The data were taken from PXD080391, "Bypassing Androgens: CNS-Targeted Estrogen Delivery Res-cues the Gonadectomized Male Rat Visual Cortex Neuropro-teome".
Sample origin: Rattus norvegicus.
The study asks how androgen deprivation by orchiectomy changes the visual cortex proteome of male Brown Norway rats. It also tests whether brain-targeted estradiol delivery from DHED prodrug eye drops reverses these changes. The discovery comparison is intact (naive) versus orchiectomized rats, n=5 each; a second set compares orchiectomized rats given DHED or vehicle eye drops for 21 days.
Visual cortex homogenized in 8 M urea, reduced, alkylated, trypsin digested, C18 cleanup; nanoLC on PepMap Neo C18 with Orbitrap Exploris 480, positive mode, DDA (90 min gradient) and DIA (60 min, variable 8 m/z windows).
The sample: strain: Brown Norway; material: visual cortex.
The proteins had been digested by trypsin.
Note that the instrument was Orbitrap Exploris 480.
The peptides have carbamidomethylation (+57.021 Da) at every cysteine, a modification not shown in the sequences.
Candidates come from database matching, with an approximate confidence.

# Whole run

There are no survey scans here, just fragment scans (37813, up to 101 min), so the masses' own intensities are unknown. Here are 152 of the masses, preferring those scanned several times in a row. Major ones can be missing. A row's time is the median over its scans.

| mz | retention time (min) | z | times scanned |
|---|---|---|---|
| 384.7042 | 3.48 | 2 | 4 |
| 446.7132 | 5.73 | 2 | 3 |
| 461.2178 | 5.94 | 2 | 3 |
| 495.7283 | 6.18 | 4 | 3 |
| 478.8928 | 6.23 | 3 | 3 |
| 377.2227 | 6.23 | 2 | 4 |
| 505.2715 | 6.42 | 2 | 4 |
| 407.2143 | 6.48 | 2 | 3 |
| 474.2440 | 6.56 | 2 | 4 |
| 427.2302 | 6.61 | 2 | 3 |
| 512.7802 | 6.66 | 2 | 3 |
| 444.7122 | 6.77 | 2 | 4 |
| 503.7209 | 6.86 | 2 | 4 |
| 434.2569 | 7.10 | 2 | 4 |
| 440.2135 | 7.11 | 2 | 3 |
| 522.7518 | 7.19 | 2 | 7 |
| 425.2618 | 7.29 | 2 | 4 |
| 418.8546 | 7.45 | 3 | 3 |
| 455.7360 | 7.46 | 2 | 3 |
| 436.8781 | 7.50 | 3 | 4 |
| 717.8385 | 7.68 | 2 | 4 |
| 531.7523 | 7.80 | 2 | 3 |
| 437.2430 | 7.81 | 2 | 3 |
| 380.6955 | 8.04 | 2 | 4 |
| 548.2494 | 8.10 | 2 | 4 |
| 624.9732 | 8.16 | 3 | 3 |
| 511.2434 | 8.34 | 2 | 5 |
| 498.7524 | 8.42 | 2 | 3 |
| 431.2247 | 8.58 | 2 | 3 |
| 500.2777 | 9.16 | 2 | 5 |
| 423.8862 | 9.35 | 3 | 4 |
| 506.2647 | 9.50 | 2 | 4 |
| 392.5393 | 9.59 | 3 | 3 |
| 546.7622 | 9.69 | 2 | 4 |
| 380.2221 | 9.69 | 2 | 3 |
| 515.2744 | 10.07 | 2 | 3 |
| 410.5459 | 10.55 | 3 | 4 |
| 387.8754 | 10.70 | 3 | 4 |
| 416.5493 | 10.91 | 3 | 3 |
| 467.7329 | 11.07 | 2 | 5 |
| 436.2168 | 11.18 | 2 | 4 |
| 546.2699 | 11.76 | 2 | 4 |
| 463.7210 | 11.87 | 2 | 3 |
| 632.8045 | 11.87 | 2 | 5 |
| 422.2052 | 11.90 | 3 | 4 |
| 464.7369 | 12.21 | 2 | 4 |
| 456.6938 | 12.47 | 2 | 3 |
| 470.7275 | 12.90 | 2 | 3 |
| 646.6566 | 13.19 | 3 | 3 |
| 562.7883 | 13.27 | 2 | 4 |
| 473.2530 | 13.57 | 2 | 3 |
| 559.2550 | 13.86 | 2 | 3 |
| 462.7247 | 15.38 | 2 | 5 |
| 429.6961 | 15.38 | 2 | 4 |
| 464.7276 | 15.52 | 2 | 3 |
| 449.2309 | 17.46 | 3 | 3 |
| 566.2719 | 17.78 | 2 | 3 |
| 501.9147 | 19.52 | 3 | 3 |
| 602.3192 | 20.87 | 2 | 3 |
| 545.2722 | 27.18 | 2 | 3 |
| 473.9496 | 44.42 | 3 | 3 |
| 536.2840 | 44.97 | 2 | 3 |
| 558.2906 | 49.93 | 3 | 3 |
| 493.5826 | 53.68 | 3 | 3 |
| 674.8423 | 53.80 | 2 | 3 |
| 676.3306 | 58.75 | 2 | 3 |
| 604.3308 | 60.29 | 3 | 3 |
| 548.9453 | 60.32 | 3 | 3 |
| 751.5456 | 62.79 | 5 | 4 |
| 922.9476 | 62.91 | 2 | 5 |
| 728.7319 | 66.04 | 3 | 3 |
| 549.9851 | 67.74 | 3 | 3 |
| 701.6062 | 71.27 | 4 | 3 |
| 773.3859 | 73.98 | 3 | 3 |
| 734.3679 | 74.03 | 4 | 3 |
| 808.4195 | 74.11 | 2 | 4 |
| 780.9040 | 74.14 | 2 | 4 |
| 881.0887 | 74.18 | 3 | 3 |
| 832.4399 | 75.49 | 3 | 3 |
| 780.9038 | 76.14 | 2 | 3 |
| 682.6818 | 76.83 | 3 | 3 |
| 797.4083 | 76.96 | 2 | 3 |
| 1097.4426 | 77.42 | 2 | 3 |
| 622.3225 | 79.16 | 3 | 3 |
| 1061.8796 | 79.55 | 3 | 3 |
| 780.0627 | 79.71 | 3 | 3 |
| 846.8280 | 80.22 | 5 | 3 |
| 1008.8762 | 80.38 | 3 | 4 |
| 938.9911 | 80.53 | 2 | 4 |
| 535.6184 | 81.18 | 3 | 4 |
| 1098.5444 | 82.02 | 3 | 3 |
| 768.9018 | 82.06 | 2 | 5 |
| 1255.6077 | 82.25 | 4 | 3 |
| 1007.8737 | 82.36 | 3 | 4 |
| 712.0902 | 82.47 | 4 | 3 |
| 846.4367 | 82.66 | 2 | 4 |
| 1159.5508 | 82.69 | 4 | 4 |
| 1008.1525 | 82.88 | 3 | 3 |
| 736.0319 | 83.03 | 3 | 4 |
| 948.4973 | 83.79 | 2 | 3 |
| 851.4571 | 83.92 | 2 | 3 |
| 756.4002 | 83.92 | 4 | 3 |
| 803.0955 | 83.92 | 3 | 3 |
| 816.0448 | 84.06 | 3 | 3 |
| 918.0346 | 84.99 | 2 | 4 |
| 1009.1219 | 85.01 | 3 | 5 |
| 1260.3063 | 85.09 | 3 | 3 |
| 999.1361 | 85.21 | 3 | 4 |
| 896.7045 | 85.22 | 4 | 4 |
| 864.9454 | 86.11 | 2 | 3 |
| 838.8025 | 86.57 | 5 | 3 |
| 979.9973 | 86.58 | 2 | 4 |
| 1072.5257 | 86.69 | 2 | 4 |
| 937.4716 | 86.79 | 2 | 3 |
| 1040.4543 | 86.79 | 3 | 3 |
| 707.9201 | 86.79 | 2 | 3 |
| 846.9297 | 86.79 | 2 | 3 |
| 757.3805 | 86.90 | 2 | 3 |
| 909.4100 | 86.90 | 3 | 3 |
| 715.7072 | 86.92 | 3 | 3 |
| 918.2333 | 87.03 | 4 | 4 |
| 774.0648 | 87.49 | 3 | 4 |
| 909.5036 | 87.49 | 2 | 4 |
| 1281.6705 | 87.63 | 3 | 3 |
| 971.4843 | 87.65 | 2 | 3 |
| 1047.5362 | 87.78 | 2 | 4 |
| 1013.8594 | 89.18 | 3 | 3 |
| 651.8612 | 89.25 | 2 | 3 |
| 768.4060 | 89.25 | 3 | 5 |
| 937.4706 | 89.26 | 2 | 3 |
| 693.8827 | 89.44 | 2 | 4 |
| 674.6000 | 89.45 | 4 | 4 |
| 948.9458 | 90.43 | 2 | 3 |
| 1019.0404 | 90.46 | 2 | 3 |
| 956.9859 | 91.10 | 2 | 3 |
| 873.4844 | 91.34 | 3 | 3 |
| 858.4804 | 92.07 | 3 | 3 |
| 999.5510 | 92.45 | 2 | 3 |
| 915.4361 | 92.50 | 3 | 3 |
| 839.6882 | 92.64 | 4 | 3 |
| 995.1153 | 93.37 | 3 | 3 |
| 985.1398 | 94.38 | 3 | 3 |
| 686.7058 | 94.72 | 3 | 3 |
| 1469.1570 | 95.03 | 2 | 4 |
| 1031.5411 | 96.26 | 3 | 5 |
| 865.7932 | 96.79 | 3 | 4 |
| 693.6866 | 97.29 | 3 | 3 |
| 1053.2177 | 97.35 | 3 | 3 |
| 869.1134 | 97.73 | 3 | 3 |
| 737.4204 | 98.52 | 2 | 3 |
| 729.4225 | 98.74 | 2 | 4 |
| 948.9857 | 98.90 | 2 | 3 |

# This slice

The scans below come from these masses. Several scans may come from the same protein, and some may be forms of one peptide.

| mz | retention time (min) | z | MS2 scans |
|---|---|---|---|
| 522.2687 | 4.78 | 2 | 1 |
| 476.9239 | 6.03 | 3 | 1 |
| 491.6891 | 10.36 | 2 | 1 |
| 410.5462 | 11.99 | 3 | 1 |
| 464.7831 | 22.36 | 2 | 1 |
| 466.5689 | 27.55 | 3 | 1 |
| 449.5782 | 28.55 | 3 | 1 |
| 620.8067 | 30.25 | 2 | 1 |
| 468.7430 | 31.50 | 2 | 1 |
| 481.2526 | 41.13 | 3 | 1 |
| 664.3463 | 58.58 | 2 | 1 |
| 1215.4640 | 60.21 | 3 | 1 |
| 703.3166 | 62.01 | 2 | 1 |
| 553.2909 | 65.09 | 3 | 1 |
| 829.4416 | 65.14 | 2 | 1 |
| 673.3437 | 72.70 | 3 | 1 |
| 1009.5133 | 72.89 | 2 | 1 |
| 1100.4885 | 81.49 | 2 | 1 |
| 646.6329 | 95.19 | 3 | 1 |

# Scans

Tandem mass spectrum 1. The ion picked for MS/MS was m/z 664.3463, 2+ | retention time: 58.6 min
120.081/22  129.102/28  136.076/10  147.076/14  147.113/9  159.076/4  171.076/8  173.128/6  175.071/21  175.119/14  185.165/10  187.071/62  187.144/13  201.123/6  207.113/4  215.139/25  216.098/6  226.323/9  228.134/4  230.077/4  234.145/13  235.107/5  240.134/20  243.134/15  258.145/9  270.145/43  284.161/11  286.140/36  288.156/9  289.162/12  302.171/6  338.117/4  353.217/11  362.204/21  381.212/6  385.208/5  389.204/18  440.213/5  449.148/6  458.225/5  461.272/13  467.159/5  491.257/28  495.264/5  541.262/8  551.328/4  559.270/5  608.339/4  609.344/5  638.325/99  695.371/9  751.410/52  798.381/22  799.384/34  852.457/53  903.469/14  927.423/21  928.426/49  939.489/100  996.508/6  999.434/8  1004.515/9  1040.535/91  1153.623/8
Interpreted peaks: 175.119: y1+ +R | 289.162: y3+ +GG | 491.257: y5+ +TT | 638.325: y6+ +F | 751.410: y7+ +I | 852.457: y8+ +T | 939.489: y9+ +S | 1040.535: y10+ +T | 1153.623: y11+ +L | 175.071: b2+ +SS | 288.156: b3+ +L | 389.204: b4+ +T | 270.145: b3-H2O+ | 458.225: b5-H2O+ | 559.270: b6-H2O+ | 147.076: a2+ | 159.076: TG internal | 173.128: SL-CO internal | 187.144: LT-CO internal | 201.123: SL internal | 215.139: LT internal | 216.098: TGG internal | 284.161: SLT-H2O internal | 302.171: SLT internal | 120.081: imm. F
Assignment: SSLTSTIFTTGGR
How sure: confident
Not ruled out: none found
From: Tenascin-R (Tnr, Q05546)

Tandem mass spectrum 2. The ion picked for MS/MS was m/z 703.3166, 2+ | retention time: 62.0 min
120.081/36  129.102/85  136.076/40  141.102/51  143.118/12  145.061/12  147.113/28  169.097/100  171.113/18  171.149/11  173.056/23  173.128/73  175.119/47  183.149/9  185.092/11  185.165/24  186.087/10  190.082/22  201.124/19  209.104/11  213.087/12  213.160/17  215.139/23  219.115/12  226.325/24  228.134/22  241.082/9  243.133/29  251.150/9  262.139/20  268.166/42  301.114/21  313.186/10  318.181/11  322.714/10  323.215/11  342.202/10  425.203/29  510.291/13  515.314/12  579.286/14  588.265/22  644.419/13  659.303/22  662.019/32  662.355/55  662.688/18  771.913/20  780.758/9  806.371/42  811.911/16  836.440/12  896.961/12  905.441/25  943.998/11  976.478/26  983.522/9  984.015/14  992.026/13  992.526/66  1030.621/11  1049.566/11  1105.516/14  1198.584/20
Interpreted peaks: 147.113: y1+ +K | 262.139: y2+ +D | 425.203: y3+ +Y | 588.265: y4+ +Y | 659.303: y5+ +A | 806.371: y6+ +F | 905.441: y7+ +V | 976.478: y8+ +A | 1105.516: y9+ +E | 173.056: b2+ +DG | 301.114: b3+ +Q | 129.102: y1-H2O+ | 145.061: a2+ | 318.181: AVF internal | 120.081: imm. F | 136.076: imm. Y
Assignment: DGQEAVFAYYDK
How sure: confident
Not ruled out: none found
From: Tenascin-R (Tnr, Q05546)

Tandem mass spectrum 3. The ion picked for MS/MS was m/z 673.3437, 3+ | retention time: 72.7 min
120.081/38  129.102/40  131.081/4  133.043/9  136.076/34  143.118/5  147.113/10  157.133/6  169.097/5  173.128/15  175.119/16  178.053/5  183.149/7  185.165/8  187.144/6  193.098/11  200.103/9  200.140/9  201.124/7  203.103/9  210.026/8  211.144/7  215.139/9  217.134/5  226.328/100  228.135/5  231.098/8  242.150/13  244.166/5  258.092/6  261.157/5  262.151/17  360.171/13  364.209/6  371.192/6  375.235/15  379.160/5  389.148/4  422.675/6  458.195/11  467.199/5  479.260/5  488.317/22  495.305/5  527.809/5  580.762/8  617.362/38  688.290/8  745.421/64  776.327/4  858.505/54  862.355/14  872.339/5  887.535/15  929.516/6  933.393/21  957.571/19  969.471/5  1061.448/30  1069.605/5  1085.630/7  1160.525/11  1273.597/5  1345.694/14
Interpreted peaks: 175.119: y1+ +R | 262.151: y2+ +S | 375.235: y3+ +L | 488.317: y4+ +L | 617.362: y5+ +E | 745.421: y6+ +Q | 858.505: y7+ +L | 957.571: y8+ +V | 1085.630: y9+ +Q | 200.140: b2+ +KA | 360.171: b3+ +C | 688.290: b6+ +PCA | 862.355: b8+ +SS | 933.393: b9+ +A | 467.199: b9++ | 1061.448: b10+ +Q | 1160.525: b11+ +V | 580.762: b11++ | 1273.597: b12+ +L | 364.209: y6-H2O++ | 379.160: b7-H2O++ | 422.675: b8-H2O++ | 458.195: b9-H2O++ | 173.128: LS-CO internal | 200.103: AQ internal | 201.124: LS internal | 228.135: QV internal | 242.150: LQ internal | 258.092: CP internal | 371.192: LQE internal | 133.043: imm. C(cam)
Assignment: KACPCASSAQVLQELLSR
How sure: confident
Not ruled out: none found
From: Tenascin-R (Tnr, Q05546)

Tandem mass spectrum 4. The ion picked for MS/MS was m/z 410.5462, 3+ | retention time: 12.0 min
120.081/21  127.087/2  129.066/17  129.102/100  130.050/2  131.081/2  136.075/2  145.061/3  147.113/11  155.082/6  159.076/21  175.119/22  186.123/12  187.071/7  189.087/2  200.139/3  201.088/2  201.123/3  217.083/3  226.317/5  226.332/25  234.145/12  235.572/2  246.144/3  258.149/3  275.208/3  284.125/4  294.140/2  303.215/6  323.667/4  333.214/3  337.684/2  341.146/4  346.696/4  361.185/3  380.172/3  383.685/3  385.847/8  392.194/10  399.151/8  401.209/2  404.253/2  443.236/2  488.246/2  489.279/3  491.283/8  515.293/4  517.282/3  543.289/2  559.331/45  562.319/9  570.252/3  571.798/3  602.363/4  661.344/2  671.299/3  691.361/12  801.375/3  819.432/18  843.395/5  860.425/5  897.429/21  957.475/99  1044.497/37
Interpreted peaks: 175.119: y1+ +R | 559.331: y4+ +VRE | 337.684: y5++ +D | 860.425: y7+ +GE | 957.475: y8+ +P | 543.289: y9++ +K | 571.798: y10++ +G | 145.061: b2+ +SG | 671.299: b7+ | 443.236: y3-NH3+ | 843.395: y7-NH3+ | 284.125: PGE internal | 399.151: PGED internal
Assignment: SGKPGEDVRER
How sure: confident
Not ruled out: none found
From: Succinyl-CoA:3-ketoacid coenzyme A transferase 1, mitochondrial (Oxct1, B2GV06)
Likely also present: GAEASAVSK [z=2] - 129.066: b2+ | 147.113: y1+ | 234.145: y2+ | 333.214: y3+ | 404.253: y4+ | 491.283: y5+ | 562.319: y6+ | 691.361: y7+

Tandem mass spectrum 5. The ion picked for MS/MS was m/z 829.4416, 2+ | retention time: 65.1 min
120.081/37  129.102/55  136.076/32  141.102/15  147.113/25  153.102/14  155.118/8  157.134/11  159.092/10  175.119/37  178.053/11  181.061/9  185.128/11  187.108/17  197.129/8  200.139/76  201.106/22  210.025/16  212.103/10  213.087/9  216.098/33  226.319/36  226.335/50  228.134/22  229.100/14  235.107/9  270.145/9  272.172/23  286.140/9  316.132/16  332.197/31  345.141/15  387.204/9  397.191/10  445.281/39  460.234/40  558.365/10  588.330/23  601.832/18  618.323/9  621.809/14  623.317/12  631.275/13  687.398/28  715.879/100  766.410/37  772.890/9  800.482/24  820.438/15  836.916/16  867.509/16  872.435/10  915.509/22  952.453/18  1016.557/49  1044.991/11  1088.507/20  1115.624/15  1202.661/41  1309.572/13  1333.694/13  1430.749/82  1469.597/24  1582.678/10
Interpreted peaks: 175.119: y1+ +R | 460.234: y4+ +PGM | 588.330: y5+ +K | 687.398: y6+ +V | 800.482: y7+ +I | 915.509: y8+ +D | 1016.557: y9+ +T | 1115.624: y10+ +V | 1202.661: y11+ +S | 601.832: y11++ | 1333.694: y12+ +M | 1430.749: y13+ +P | 715.879: y13++ | 228.134: b2+ +NI | 200.139: a2+ | 820.438: prec-H2O++ | 187.108: SV internal | 201.106: PM-CO internal | 229.100: PM internal | 316.132: PMS internal | 631.275: PMSVTD internal
Assignment: NIPMSVTDIVKPGMR
How sure: confident
Not ruled out: none found
From: DnaJ (Hsp40) homolog, subfamily B, member 4 (Dnajb4, A0A9K3Y755)

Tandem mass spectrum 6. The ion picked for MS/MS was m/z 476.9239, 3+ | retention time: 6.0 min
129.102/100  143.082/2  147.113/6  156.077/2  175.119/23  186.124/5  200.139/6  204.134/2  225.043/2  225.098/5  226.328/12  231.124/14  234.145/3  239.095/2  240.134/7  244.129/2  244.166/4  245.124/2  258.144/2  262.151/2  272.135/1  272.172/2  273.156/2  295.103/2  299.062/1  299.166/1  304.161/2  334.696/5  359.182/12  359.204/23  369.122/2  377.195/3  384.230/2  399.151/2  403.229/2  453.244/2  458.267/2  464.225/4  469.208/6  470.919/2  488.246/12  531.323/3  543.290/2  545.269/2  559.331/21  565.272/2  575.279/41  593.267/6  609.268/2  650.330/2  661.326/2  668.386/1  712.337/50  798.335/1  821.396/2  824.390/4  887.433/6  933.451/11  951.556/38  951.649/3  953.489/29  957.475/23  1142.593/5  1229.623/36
Relative to scan 4, the neutral mass is about 199.13 Da heavier. Shared peaks include that scan's y1+, y4+, y8+ and y9++.
Interpreted peaks: 175.119: y1+ +R | 304.161: y2+ +E | 559.331: y4+ +VR | 957.475: y8+ | 543.290: y9++ +K | 1142.593: y10+ +G | 1229.623: y11+ +S | 453.244: y12+++ +K | 200.139: b2+ +AK | 470.919: prec-H2O+++ | 273.156: KSG internal | 399.151: PGED internal
Assignment: AKSGKPGEDVRER
How sure: confident
Not ruled out: none found
From: Succinyl-CoA:3-ketoacid coenzyme A transferase 1, mitochondrial (Oxct1, B2GV06)

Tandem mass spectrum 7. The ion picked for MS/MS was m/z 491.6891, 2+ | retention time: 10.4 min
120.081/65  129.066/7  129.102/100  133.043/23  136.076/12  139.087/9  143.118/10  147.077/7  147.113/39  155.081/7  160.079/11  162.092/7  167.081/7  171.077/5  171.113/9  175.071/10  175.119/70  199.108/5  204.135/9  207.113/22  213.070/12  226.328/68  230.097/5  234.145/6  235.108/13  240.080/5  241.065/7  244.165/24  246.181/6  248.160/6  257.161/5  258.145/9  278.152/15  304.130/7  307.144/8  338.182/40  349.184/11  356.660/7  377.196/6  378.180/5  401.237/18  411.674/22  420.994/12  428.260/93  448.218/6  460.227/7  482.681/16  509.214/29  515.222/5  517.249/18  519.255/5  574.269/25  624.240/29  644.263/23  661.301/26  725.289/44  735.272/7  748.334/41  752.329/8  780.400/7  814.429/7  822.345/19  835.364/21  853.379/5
Interpreted peaks: 175.119: y1+ +R | 349.184: y3+ +SS | 509.214: y4+ +C | 624.240: y5+ +D | 725.289: y6+ +T | 822.345: y7+ +P | 411.674: y7++ | 240.080: b2-H2O+ | 133.043: a1+ | 230.097: a2+ | 482.681: prec-H2O++
Assignment: CPTDCSSR
How sure: confident
Not ruled out: none found
From: Tenascin-R (Tnr, Q05546)

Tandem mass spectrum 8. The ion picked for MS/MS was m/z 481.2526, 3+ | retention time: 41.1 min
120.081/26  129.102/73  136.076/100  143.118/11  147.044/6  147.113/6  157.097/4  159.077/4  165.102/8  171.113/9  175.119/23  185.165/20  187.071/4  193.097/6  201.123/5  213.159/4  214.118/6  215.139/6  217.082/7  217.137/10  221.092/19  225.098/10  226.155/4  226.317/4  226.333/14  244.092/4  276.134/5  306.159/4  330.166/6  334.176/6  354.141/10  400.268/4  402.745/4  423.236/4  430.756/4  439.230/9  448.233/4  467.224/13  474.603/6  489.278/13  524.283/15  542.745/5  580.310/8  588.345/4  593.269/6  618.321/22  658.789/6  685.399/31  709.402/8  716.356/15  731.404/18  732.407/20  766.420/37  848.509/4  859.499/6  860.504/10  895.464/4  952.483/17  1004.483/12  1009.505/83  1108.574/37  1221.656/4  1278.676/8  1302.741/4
Interpreted peaks: 175.119: y1+ +R | 423.236: y3+ +TF | 524.283: y4+ +T | 709.402: y6+ +GK | 766.420: y7+ +G | 895.464: y8+ +E | 448.233: y8++ | 952.483: y9+ +G | 1009.505: y10+ +G | 1108.574: y11+ +V | 1221.656: y12+ +L | 1278.676: y13+ +G | 221.092: b2+ +YG | 334.176: b3+ +L | 439.230: y8-H2O++ | 193.097: a2+ | 129.102: VG-CO internal | 143.118: GL-CO internal | 157.097: VG internal | 159.077: GE-CO internal | 171.113: GL internal | 185.165: LV-CO internal | 187.071: GE internal | 213.159: LV internal | 214.118: VGG internal | 244.092: GGE internal | 120.081: imm. F | 136.076: imm. Y
Assignment: YGLVGGEGGKTTFR
How sure: confident
Not ruled out: none found
From: Tenascin-R (Tnr, Q05546)

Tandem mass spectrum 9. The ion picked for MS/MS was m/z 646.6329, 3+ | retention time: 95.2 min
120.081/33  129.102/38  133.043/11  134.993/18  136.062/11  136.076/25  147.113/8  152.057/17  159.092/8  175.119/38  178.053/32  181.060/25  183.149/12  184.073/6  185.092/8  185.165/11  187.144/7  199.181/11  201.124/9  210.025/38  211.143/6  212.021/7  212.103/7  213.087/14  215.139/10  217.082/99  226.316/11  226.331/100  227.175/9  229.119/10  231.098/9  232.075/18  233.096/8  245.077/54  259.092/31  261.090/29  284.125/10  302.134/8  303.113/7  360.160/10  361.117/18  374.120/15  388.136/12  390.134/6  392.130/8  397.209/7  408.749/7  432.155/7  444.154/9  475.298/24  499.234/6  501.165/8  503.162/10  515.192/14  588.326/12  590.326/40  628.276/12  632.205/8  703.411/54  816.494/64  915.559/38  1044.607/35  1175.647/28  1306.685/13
Interpreted peaks: 175.119: y1+ +R | 475.298: y4+ +ATK | 590.326: y5+ +D | 703.411: y6+ +L | 816.494: y7+ +L | 408.749: y7++ | 915.559: y8+ +V | 1044.607: y9+ +E | 1175.647: y10+ +M | 588.326: y10++ | 1306.685: y11+ +M | 245.077: b2+ +DE | 374.120: b3+ +E | 503.162: b4+ +E | 632.205: b5+ +E | 217.082: a2+ | 199.181: LL-CO internal | 201.124: EV-CO internal | 227.175: LL internal | 229.119: EV internal | 231.098: EE-CO internal | 233.096: EM-CO internal | 259.092: EE internal | 261.090: EM internal | 360.160: MEV internal | 388.136: EEE internal | 390.134: EEM internal | 392.130: EMM internal
Assignment: DEEEEMMEVLLDATKR
How sure: confident
Not ruled out: none found
From: Tenascin-R (Tnr, Q05546)

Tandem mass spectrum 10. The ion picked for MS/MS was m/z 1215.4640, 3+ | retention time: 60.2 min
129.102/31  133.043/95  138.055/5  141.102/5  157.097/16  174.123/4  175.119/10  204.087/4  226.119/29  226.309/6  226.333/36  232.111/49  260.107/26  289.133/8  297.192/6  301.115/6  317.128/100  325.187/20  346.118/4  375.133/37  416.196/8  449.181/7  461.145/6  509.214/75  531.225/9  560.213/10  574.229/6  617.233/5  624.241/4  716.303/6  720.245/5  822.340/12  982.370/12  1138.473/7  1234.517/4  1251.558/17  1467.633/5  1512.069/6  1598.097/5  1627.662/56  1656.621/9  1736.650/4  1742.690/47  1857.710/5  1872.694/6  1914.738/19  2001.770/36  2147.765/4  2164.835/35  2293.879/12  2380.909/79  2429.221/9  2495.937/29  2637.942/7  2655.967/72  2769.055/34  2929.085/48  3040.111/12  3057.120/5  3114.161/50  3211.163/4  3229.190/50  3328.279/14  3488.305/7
Relative to scan 7, the neutral mass is about 2662.01 Da heavier. Recurring here: that scan's y1+, y4+, y5+ and y7+.
Interpreted peaks: 175.119: y1+ +R | 509.214: y4+ +CSS | 624.241: y5+ +D | 822.340: y7+ +PT | 982.370: y8+ +C | 1138.473: y9+ +R | 1251.558: y10+ +L | 1467.633: y12+ +SE | 1627.662: y13+ +C | 1742.690: y14+ +D | 1857.710: y15+ +D | 1914.738: y16+ +G | 2001.770: y17+ +S | 2164.835: y18+ +Y | 2293.879: y19+ +E | 2380.909: y20+ +S | 2495.937: y21+ +D | 2655.967: y22+ +C | 2769.055: y23+ +I | 2929.085: y24+ +C | 3057.120: y25+ +Q | 3114.161: y26+ +G | 3229.190: y27+ +D | 3328.279: y28+ +V | 3488.305: y29+ +C | 157.097: b2+ +GV | 317.128: b3+ +C | 416.196: b4+ +V | 531.225: b5+ +D | 716.303: b7+ +GQ | 2637.942: y22-H2O+ | 3040.111: y25-NH3+ | 3211.163: y27-H2O+ | 129.102: a2+ | 289.133: a3+ | 232.111: VC-CO internal | 260.107: VC internal | 301.115: DGQ internal | 346.118: GQC internal | 375.133: CVD internal | 461.145: DGQC internal | 133.043: imm. C(cam)
Assignment: GVCVDGQCICDSEYSGDDCSELRCPTDCSSR
How sure: confident
Not ruled out: none found
From: Tenascin-R (Tnr, Q05546)

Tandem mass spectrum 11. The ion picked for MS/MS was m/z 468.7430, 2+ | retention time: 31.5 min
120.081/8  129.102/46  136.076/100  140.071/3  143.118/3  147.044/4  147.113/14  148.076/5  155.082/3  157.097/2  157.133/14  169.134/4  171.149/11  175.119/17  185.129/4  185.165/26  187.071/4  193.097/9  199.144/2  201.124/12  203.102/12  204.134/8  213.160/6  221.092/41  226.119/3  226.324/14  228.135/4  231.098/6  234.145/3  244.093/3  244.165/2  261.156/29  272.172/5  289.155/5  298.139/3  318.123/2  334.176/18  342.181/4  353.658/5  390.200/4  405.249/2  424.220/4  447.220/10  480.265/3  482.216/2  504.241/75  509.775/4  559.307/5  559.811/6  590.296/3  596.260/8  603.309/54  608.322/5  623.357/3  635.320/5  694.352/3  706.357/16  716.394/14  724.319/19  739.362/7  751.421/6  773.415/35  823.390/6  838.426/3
Against scan 8, the neutral mass is about 505.26 Da lighter. Recurring here: that scan's b2+ and b3+. Shifted by that mass: that scan's y6+ to 204.134 (y2+ here), y7+ to 261.156 (y3+ here), y8+ to 390.200 (y4+ here), y9+ to 447.220 (y5+ here), y10+ to 504.241 (y6+ here).
Interpreted peaks: 147.113: y1+ +K | 204.134: y2+ +G | 261.156: y3+ +G | 390.200: y4+ +E | 447.220: y5+ +G | 504.241: y6+ +G | 603.309: y7+ +V | 716.394: y8+ +L | 773.415: y9+ +G | 221.092: b2+ +YG | 334.176: b3+ +L | 129.102: y1-H2O+ | 193.097: a2+ | 157.097: VG internal | 185.165: LV-CO internal | 187.071: GE internal | 213.160: LV internal | 244.093: GGE internal | 136.076: imm. Y
Assignment: YGLVGGEGGK
How sure: confident
Not ruled out: none found
From: Tenascin-R (Tnr, Q05546)

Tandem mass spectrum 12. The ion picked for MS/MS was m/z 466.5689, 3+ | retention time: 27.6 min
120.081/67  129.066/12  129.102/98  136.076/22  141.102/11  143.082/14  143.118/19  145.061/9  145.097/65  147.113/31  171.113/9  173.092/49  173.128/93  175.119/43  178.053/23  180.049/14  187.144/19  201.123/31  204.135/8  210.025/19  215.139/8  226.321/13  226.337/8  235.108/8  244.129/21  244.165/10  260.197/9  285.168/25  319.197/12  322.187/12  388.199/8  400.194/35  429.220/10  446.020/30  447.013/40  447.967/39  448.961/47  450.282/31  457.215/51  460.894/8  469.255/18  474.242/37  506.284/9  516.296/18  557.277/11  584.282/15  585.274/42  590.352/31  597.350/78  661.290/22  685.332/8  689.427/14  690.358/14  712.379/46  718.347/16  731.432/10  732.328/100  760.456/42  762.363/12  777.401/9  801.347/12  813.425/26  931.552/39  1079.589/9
Interpreted peaks: 147.113: y1+ +K | 450.282: y3+ +FR | 597.350: y4+ +F | 712.379: y5+ +D | 813.425: y6+ +T | 285.168: b2+ +RQ | 400.194: b3+ +N[+0.9840] | 457.215: b4+ +G | 585.274: b5+ +Q | 801.347: b7+ +TD | 129.102: y1-H2O+ | 429.220: a4+ | 557.277: a5+ | 460.894: prec-NH3+++ | 120.081: imm. F
Assignment: RQN[+0.9840]GQTDFFRK
How sure: confident
Not ruled out: none found
From: Tenascin-R (Tnr, Q05546)

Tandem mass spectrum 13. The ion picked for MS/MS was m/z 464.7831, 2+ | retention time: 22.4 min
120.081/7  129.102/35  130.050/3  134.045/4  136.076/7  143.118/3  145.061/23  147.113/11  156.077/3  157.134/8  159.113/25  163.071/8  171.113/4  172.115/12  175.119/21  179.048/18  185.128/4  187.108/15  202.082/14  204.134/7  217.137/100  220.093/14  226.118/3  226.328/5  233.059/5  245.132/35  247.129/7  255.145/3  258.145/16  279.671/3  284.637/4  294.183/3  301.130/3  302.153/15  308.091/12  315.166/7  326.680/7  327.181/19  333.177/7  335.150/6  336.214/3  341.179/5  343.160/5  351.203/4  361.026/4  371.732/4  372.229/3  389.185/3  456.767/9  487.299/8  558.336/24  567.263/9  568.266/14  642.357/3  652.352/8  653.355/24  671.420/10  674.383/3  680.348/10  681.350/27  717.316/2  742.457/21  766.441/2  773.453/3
Interpreted peaks: 175.119: y1+ +R | 487.299: y4+ +SKP | 558.336: y5+ +A | 279.671: y5++ | 671.420: y6+ +I | 336.214: y6++ | 742.457: y7+ +A | 371.732: y7++ | 187.108: b2+ +SV | 258.145: b3+ +A | 255.145: y2-NH3+ | 159.113: a2+
Assignment: SVAIASKPR
How sure: confident
Not ruled out: none found
From: Succinyl-CoA:3-ketoacid coenzyme A transferase 1, mitochondrial (Oxct1, B2GV06)

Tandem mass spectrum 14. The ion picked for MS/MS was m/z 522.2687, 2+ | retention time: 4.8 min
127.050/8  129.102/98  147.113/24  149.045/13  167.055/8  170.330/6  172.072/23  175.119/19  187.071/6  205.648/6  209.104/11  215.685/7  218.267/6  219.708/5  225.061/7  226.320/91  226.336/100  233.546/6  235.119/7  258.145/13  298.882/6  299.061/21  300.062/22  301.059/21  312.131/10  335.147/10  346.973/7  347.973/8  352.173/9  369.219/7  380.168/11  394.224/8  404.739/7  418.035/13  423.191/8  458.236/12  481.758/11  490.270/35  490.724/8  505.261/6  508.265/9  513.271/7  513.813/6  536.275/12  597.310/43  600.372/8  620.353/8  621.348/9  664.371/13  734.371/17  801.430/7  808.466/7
Interpreted peaks: 147.113: y1+ +K | 423.191: y3+ +M[+15.9949]E | 536.275: y4+ +I | 664.371: y5+ +K | 801.430: y6+ +H | 172.072: b2+ +GN | 380.168: b4+ +AH | 508.265: b5+ +K | 621.348: b6+ +I | 129.102: y1-H2O+ | 258.145: y2-H2O+ | 600.372: y5-CH4SO+ | 808.466: y7-CH4SO+ | 352.173: a4+ | 490.270: prec-CH4SO++
Assignment: GNAHKIM[+15.9949]EK
How sure: confident
Not ruled out: none found
From: Succinyl-CoA:3-ketoacid coenzyme A transferase 1, mitochondrial (Oxct1, B2GV06)

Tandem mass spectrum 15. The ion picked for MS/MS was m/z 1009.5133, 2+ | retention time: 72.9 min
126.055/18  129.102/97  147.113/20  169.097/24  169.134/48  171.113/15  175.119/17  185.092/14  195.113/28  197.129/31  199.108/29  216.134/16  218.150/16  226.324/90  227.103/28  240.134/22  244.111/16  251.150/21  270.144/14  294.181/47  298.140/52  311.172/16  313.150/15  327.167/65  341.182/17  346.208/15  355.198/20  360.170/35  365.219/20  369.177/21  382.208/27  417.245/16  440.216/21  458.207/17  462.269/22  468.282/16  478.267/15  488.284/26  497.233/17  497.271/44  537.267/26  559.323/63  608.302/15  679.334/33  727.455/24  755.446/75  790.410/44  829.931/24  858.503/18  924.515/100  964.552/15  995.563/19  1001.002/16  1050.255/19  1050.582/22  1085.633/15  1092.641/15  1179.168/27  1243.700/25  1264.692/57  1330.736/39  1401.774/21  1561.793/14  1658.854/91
The same neutral mass as scan 3, in a different charge state and at about the same time. Recurring here: that scan's b3+, y1+, y7+ and y9+.
Interpreted peaks: 175.119: y1+ +R | 858.503: y7+ | 1085.633: y9+ +QV | 1243.700: y11+ +SA | 1330.736: y12+ +S | 1401.774: y13+ +A | 1561.793: y14+ +C | 1658.854: y15+ +P | 829.931: y15++ | 360.170: b3+ +KAC | 1001.002: prec-NH3++
Assignment: KACPCASSAQVLQELLSR
How sure: fairly confident
Not ruled out: none found
From: Tenascin-R (Tnr, Q05546)

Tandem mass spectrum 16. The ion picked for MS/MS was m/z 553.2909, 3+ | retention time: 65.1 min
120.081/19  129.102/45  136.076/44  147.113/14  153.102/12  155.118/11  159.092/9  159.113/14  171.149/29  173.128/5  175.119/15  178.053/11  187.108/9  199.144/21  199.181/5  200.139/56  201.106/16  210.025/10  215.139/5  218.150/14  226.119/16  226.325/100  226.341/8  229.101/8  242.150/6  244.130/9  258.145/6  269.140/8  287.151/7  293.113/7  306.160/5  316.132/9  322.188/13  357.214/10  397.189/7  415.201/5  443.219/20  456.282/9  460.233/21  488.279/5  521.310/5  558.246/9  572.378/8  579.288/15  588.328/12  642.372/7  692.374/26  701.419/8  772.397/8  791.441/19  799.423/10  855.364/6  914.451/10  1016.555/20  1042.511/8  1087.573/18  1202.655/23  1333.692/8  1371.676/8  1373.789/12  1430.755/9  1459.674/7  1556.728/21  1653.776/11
The same neutral mass as scan 5, at another charge and at about the same time. Recurring here: that scan's y1+, y4+, y5+, y9+, y11+, y12+ and y13+.
Interpreted peaks: 175.119: y1+ +R | 306.160: y2+ +M | 460.233: y4+ +PG | 588.328: y5+ +K | 1016.555: y9+ | 1202.655: y11+ +SV | 1333.692: y12+ +M | 1430.755: y13+ +P | 200.139: a2+
Assignment: NIPMSVTDIVKPGMR
How sure: fairly confident
Not ruled out: none found
From: DnaJ (Hsp40) homolog, subfamily B, member 4 (Dnajb4, A0A9K3Y755)

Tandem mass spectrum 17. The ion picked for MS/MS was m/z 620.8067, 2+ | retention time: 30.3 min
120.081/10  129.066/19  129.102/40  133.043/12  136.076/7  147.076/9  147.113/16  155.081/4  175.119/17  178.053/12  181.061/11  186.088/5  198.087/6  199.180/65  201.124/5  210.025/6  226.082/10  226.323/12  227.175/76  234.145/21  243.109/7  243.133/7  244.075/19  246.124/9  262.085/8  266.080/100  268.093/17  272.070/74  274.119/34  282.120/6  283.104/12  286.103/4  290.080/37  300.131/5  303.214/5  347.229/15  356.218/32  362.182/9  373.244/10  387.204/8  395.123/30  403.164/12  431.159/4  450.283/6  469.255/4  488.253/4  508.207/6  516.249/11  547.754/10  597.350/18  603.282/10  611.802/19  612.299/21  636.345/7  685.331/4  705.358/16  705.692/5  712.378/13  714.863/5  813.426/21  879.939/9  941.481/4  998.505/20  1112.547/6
Relative to scan 12, this peptide measures about 157.09 Da lighter. Recurring here: scan 12's y1+, y3+, y4+, y5+ and y6+. Moved by the same mass: scan 12's b3+ to 243.109 (b2+ here), b4+ to 300.131 (b3+ here).
Interpreted peaks: 147.113: y1+ +K | 303.214: y2+ +R | 450.283: y3+ +F | 597.350: y4+ +F | 712.378: y5+ +D | 813.426: y6+ +T | 941.481: y7+ +Q | 998.505: y8+ +G | 1112.547: y9+ +N | 243.109: b2+ +QN | 300.131: b3+ +G | 547.754: b9++ | 129.102: y1-H2O+ | 226.082: b2-NH3+ | 282.120: b3-H2O+ | 283.104: b3-NH3+ | 611.802: prec-H2O++ | 612.299: prec-NH3++ | 120.081: imm. F
Assignment: QNGQTDFFRK
How sure: confident
Not ruled out: none found
From: Tenascin-R (Tnr, Q05546)

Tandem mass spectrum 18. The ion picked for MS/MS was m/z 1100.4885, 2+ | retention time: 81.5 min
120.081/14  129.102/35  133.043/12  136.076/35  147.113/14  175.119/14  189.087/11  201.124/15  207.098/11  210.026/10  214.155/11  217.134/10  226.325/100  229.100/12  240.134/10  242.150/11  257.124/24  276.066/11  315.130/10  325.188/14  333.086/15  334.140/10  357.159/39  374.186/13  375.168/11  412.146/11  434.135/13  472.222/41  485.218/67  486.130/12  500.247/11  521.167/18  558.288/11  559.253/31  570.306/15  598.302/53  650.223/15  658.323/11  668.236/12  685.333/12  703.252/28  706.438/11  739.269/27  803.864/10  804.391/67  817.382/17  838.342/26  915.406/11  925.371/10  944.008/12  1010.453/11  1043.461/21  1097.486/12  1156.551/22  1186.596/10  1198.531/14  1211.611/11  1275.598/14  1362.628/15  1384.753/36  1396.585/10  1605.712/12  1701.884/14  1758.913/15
Interpreted peaks: 207.098: y2+ +ST | 804.391: y7+ | 1275.598: y11+ | 1362.628: y12+ +S | 189.087: b2+ +ST | 521.167: b5+ +GCD | 668.236: b6+ +F | 739.269: b7+ +A | 838.342: b8+ +V | 925.371: b9+ +S | 1396.585: b13+ | 558.288: y5-H2O+ | 1211.611: y11-CH4SO+ | 650.223: b6-H2O+ | 325.188: PNL internal | 333.086: GCD internal | 334.140: DFA internal | 357.159: PMQ internal | 375.168: NLM[+15.9949] internal | 434.135: TGCD internal | 472.222: PNLM[+15.9949] internal | 485.218: PMQQ internal | 598.302: PMQQI internal | 685.333: PMQQIS internal | 120.081: imm. F | 133.043: imm. C(cam)
Assignment: STGCDFAVSPNLM[+15.9949]PMQQIST
How sure: fairly confident
Not ruled out: none found
From: Succinyl-CoA:3-ketoacid coenzyme A transferase 1, mitochondrial (Oxct1, B2GV06)
Likely also present: GQEKGPGYPQAEALLAEAMLK [z=2] - 147.113: y1+ | 315.130: b3+ | 500.247: b5+ | 817.382: b8+ | 1384.753: y13+ | 1701.884: y16+ | 1758.913: y17+

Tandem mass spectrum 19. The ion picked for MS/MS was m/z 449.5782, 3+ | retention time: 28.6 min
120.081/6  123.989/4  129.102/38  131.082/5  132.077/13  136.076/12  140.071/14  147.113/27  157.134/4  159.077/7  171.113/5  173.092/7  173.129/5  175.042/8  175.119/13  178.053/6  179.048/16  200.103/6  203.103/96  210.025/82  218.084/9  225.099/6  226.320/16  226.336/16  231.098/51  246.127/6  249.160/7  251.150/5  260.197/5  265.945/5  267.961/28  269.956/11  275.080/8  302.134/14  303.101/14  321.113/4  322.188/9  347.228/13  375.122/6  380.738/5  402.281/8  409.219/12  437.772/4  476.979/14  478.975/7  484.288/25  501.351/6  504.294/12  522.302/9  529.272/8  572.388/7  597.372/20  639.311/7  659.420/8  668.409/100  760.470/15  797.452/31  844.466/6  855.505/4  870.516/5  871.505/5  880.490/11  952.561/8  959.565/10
Interpreted peaks: 175.119: y1+ +R | 402.281: y3+ +VK | 501.351: y4+ +V | 572.388: y5+ +A | 659.420: y6+ +S | 760.470: y7+ +T | 380.738: y7++ | 959.565: y9+ +AQ | 275.080: b2+ +NC | 870.516: y8-H2O+ | 871.505: y8-NH3+
Assignment: NCIAQTSAVVKR
How sure: fairly confident
Not ruled out: none found
From: Protein MIX23 (Mix23, A0A8I5ZWL7)

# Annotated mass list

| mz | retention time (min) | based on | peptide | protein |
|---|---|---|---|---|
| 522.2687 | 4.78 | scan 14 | GNAHKIM[+15.9949]EK | Oxct1 |
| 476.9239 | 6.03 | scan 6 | AKSGKPGEDVRER | Oxct1 |
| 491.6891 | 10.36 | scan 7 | CPTDCSSR | Tnr |
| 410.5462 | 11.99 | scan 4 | SGKPGEDVRER | Oxct1 |
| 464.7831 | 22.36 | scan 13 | SVAIASKPR | Oxct1 |
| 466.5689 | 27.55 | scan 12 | RQN[+0.9840]GQTDFFRK | Tnr |
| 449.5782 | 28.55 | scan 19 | NCIAQTSAVVKR | Mix23 |
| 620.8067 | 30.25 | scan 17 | QNGQTDFFRK | Tnr |
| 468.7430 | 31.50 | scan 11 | YGLVGGEGGK | Tnr |
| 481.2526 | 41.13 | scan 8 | YGLVGGEGGKTTFR | Tnr |
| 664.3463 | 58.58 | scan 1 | SSLTSTIFTTGGR | Tnr |
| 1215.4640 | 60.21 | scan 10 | GVCVDGQCICDSEYSGDDCSELRCPTDCSSR | Tnr |
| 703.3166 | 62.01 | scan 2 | DGQEAVFAYYDK | Tnr |
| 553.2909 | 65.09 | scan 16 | NIPMSVTDIVKPGMR | Dnajb4 |
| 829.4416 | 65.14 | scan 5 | NIPMSVTDIVKPGMR | Dnajb4 |
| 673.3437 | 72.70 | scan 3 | KACPCASSAQVLQELLSR | Tnr |
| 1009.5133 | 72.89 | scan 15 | KACPCASSAQVLQELLSR | Tnr |
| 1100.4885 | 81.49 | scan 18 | STGCDFAVSPNLM[+15.9949]PMQQIST | Oxct1 |
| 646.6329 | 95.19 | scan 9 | DEEEEMMEVLLDATKR | Tnr |

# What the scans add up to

- Scans 1, 2, 3, 7, 8, 9, 10, 11, 12, 15 and 17: 10 peptides of Tenascin-R (Tnr, Q05546). These scans cover residues 123-140, 212-242, 537-550, 811-826, 1116-1128, 1181-1191 and 1230-1241 of its 1356 residues.
- Scans 4, 6, 13, 14 and 18: 5 peptides of Succinyl-CoA:3-ketoacid coenzyme A transferase 1, mitochondrial (Oxct1, B2GV06). These scans cover residues 179-187, 292-304, 447-455 and 501-520 of its 520 residues.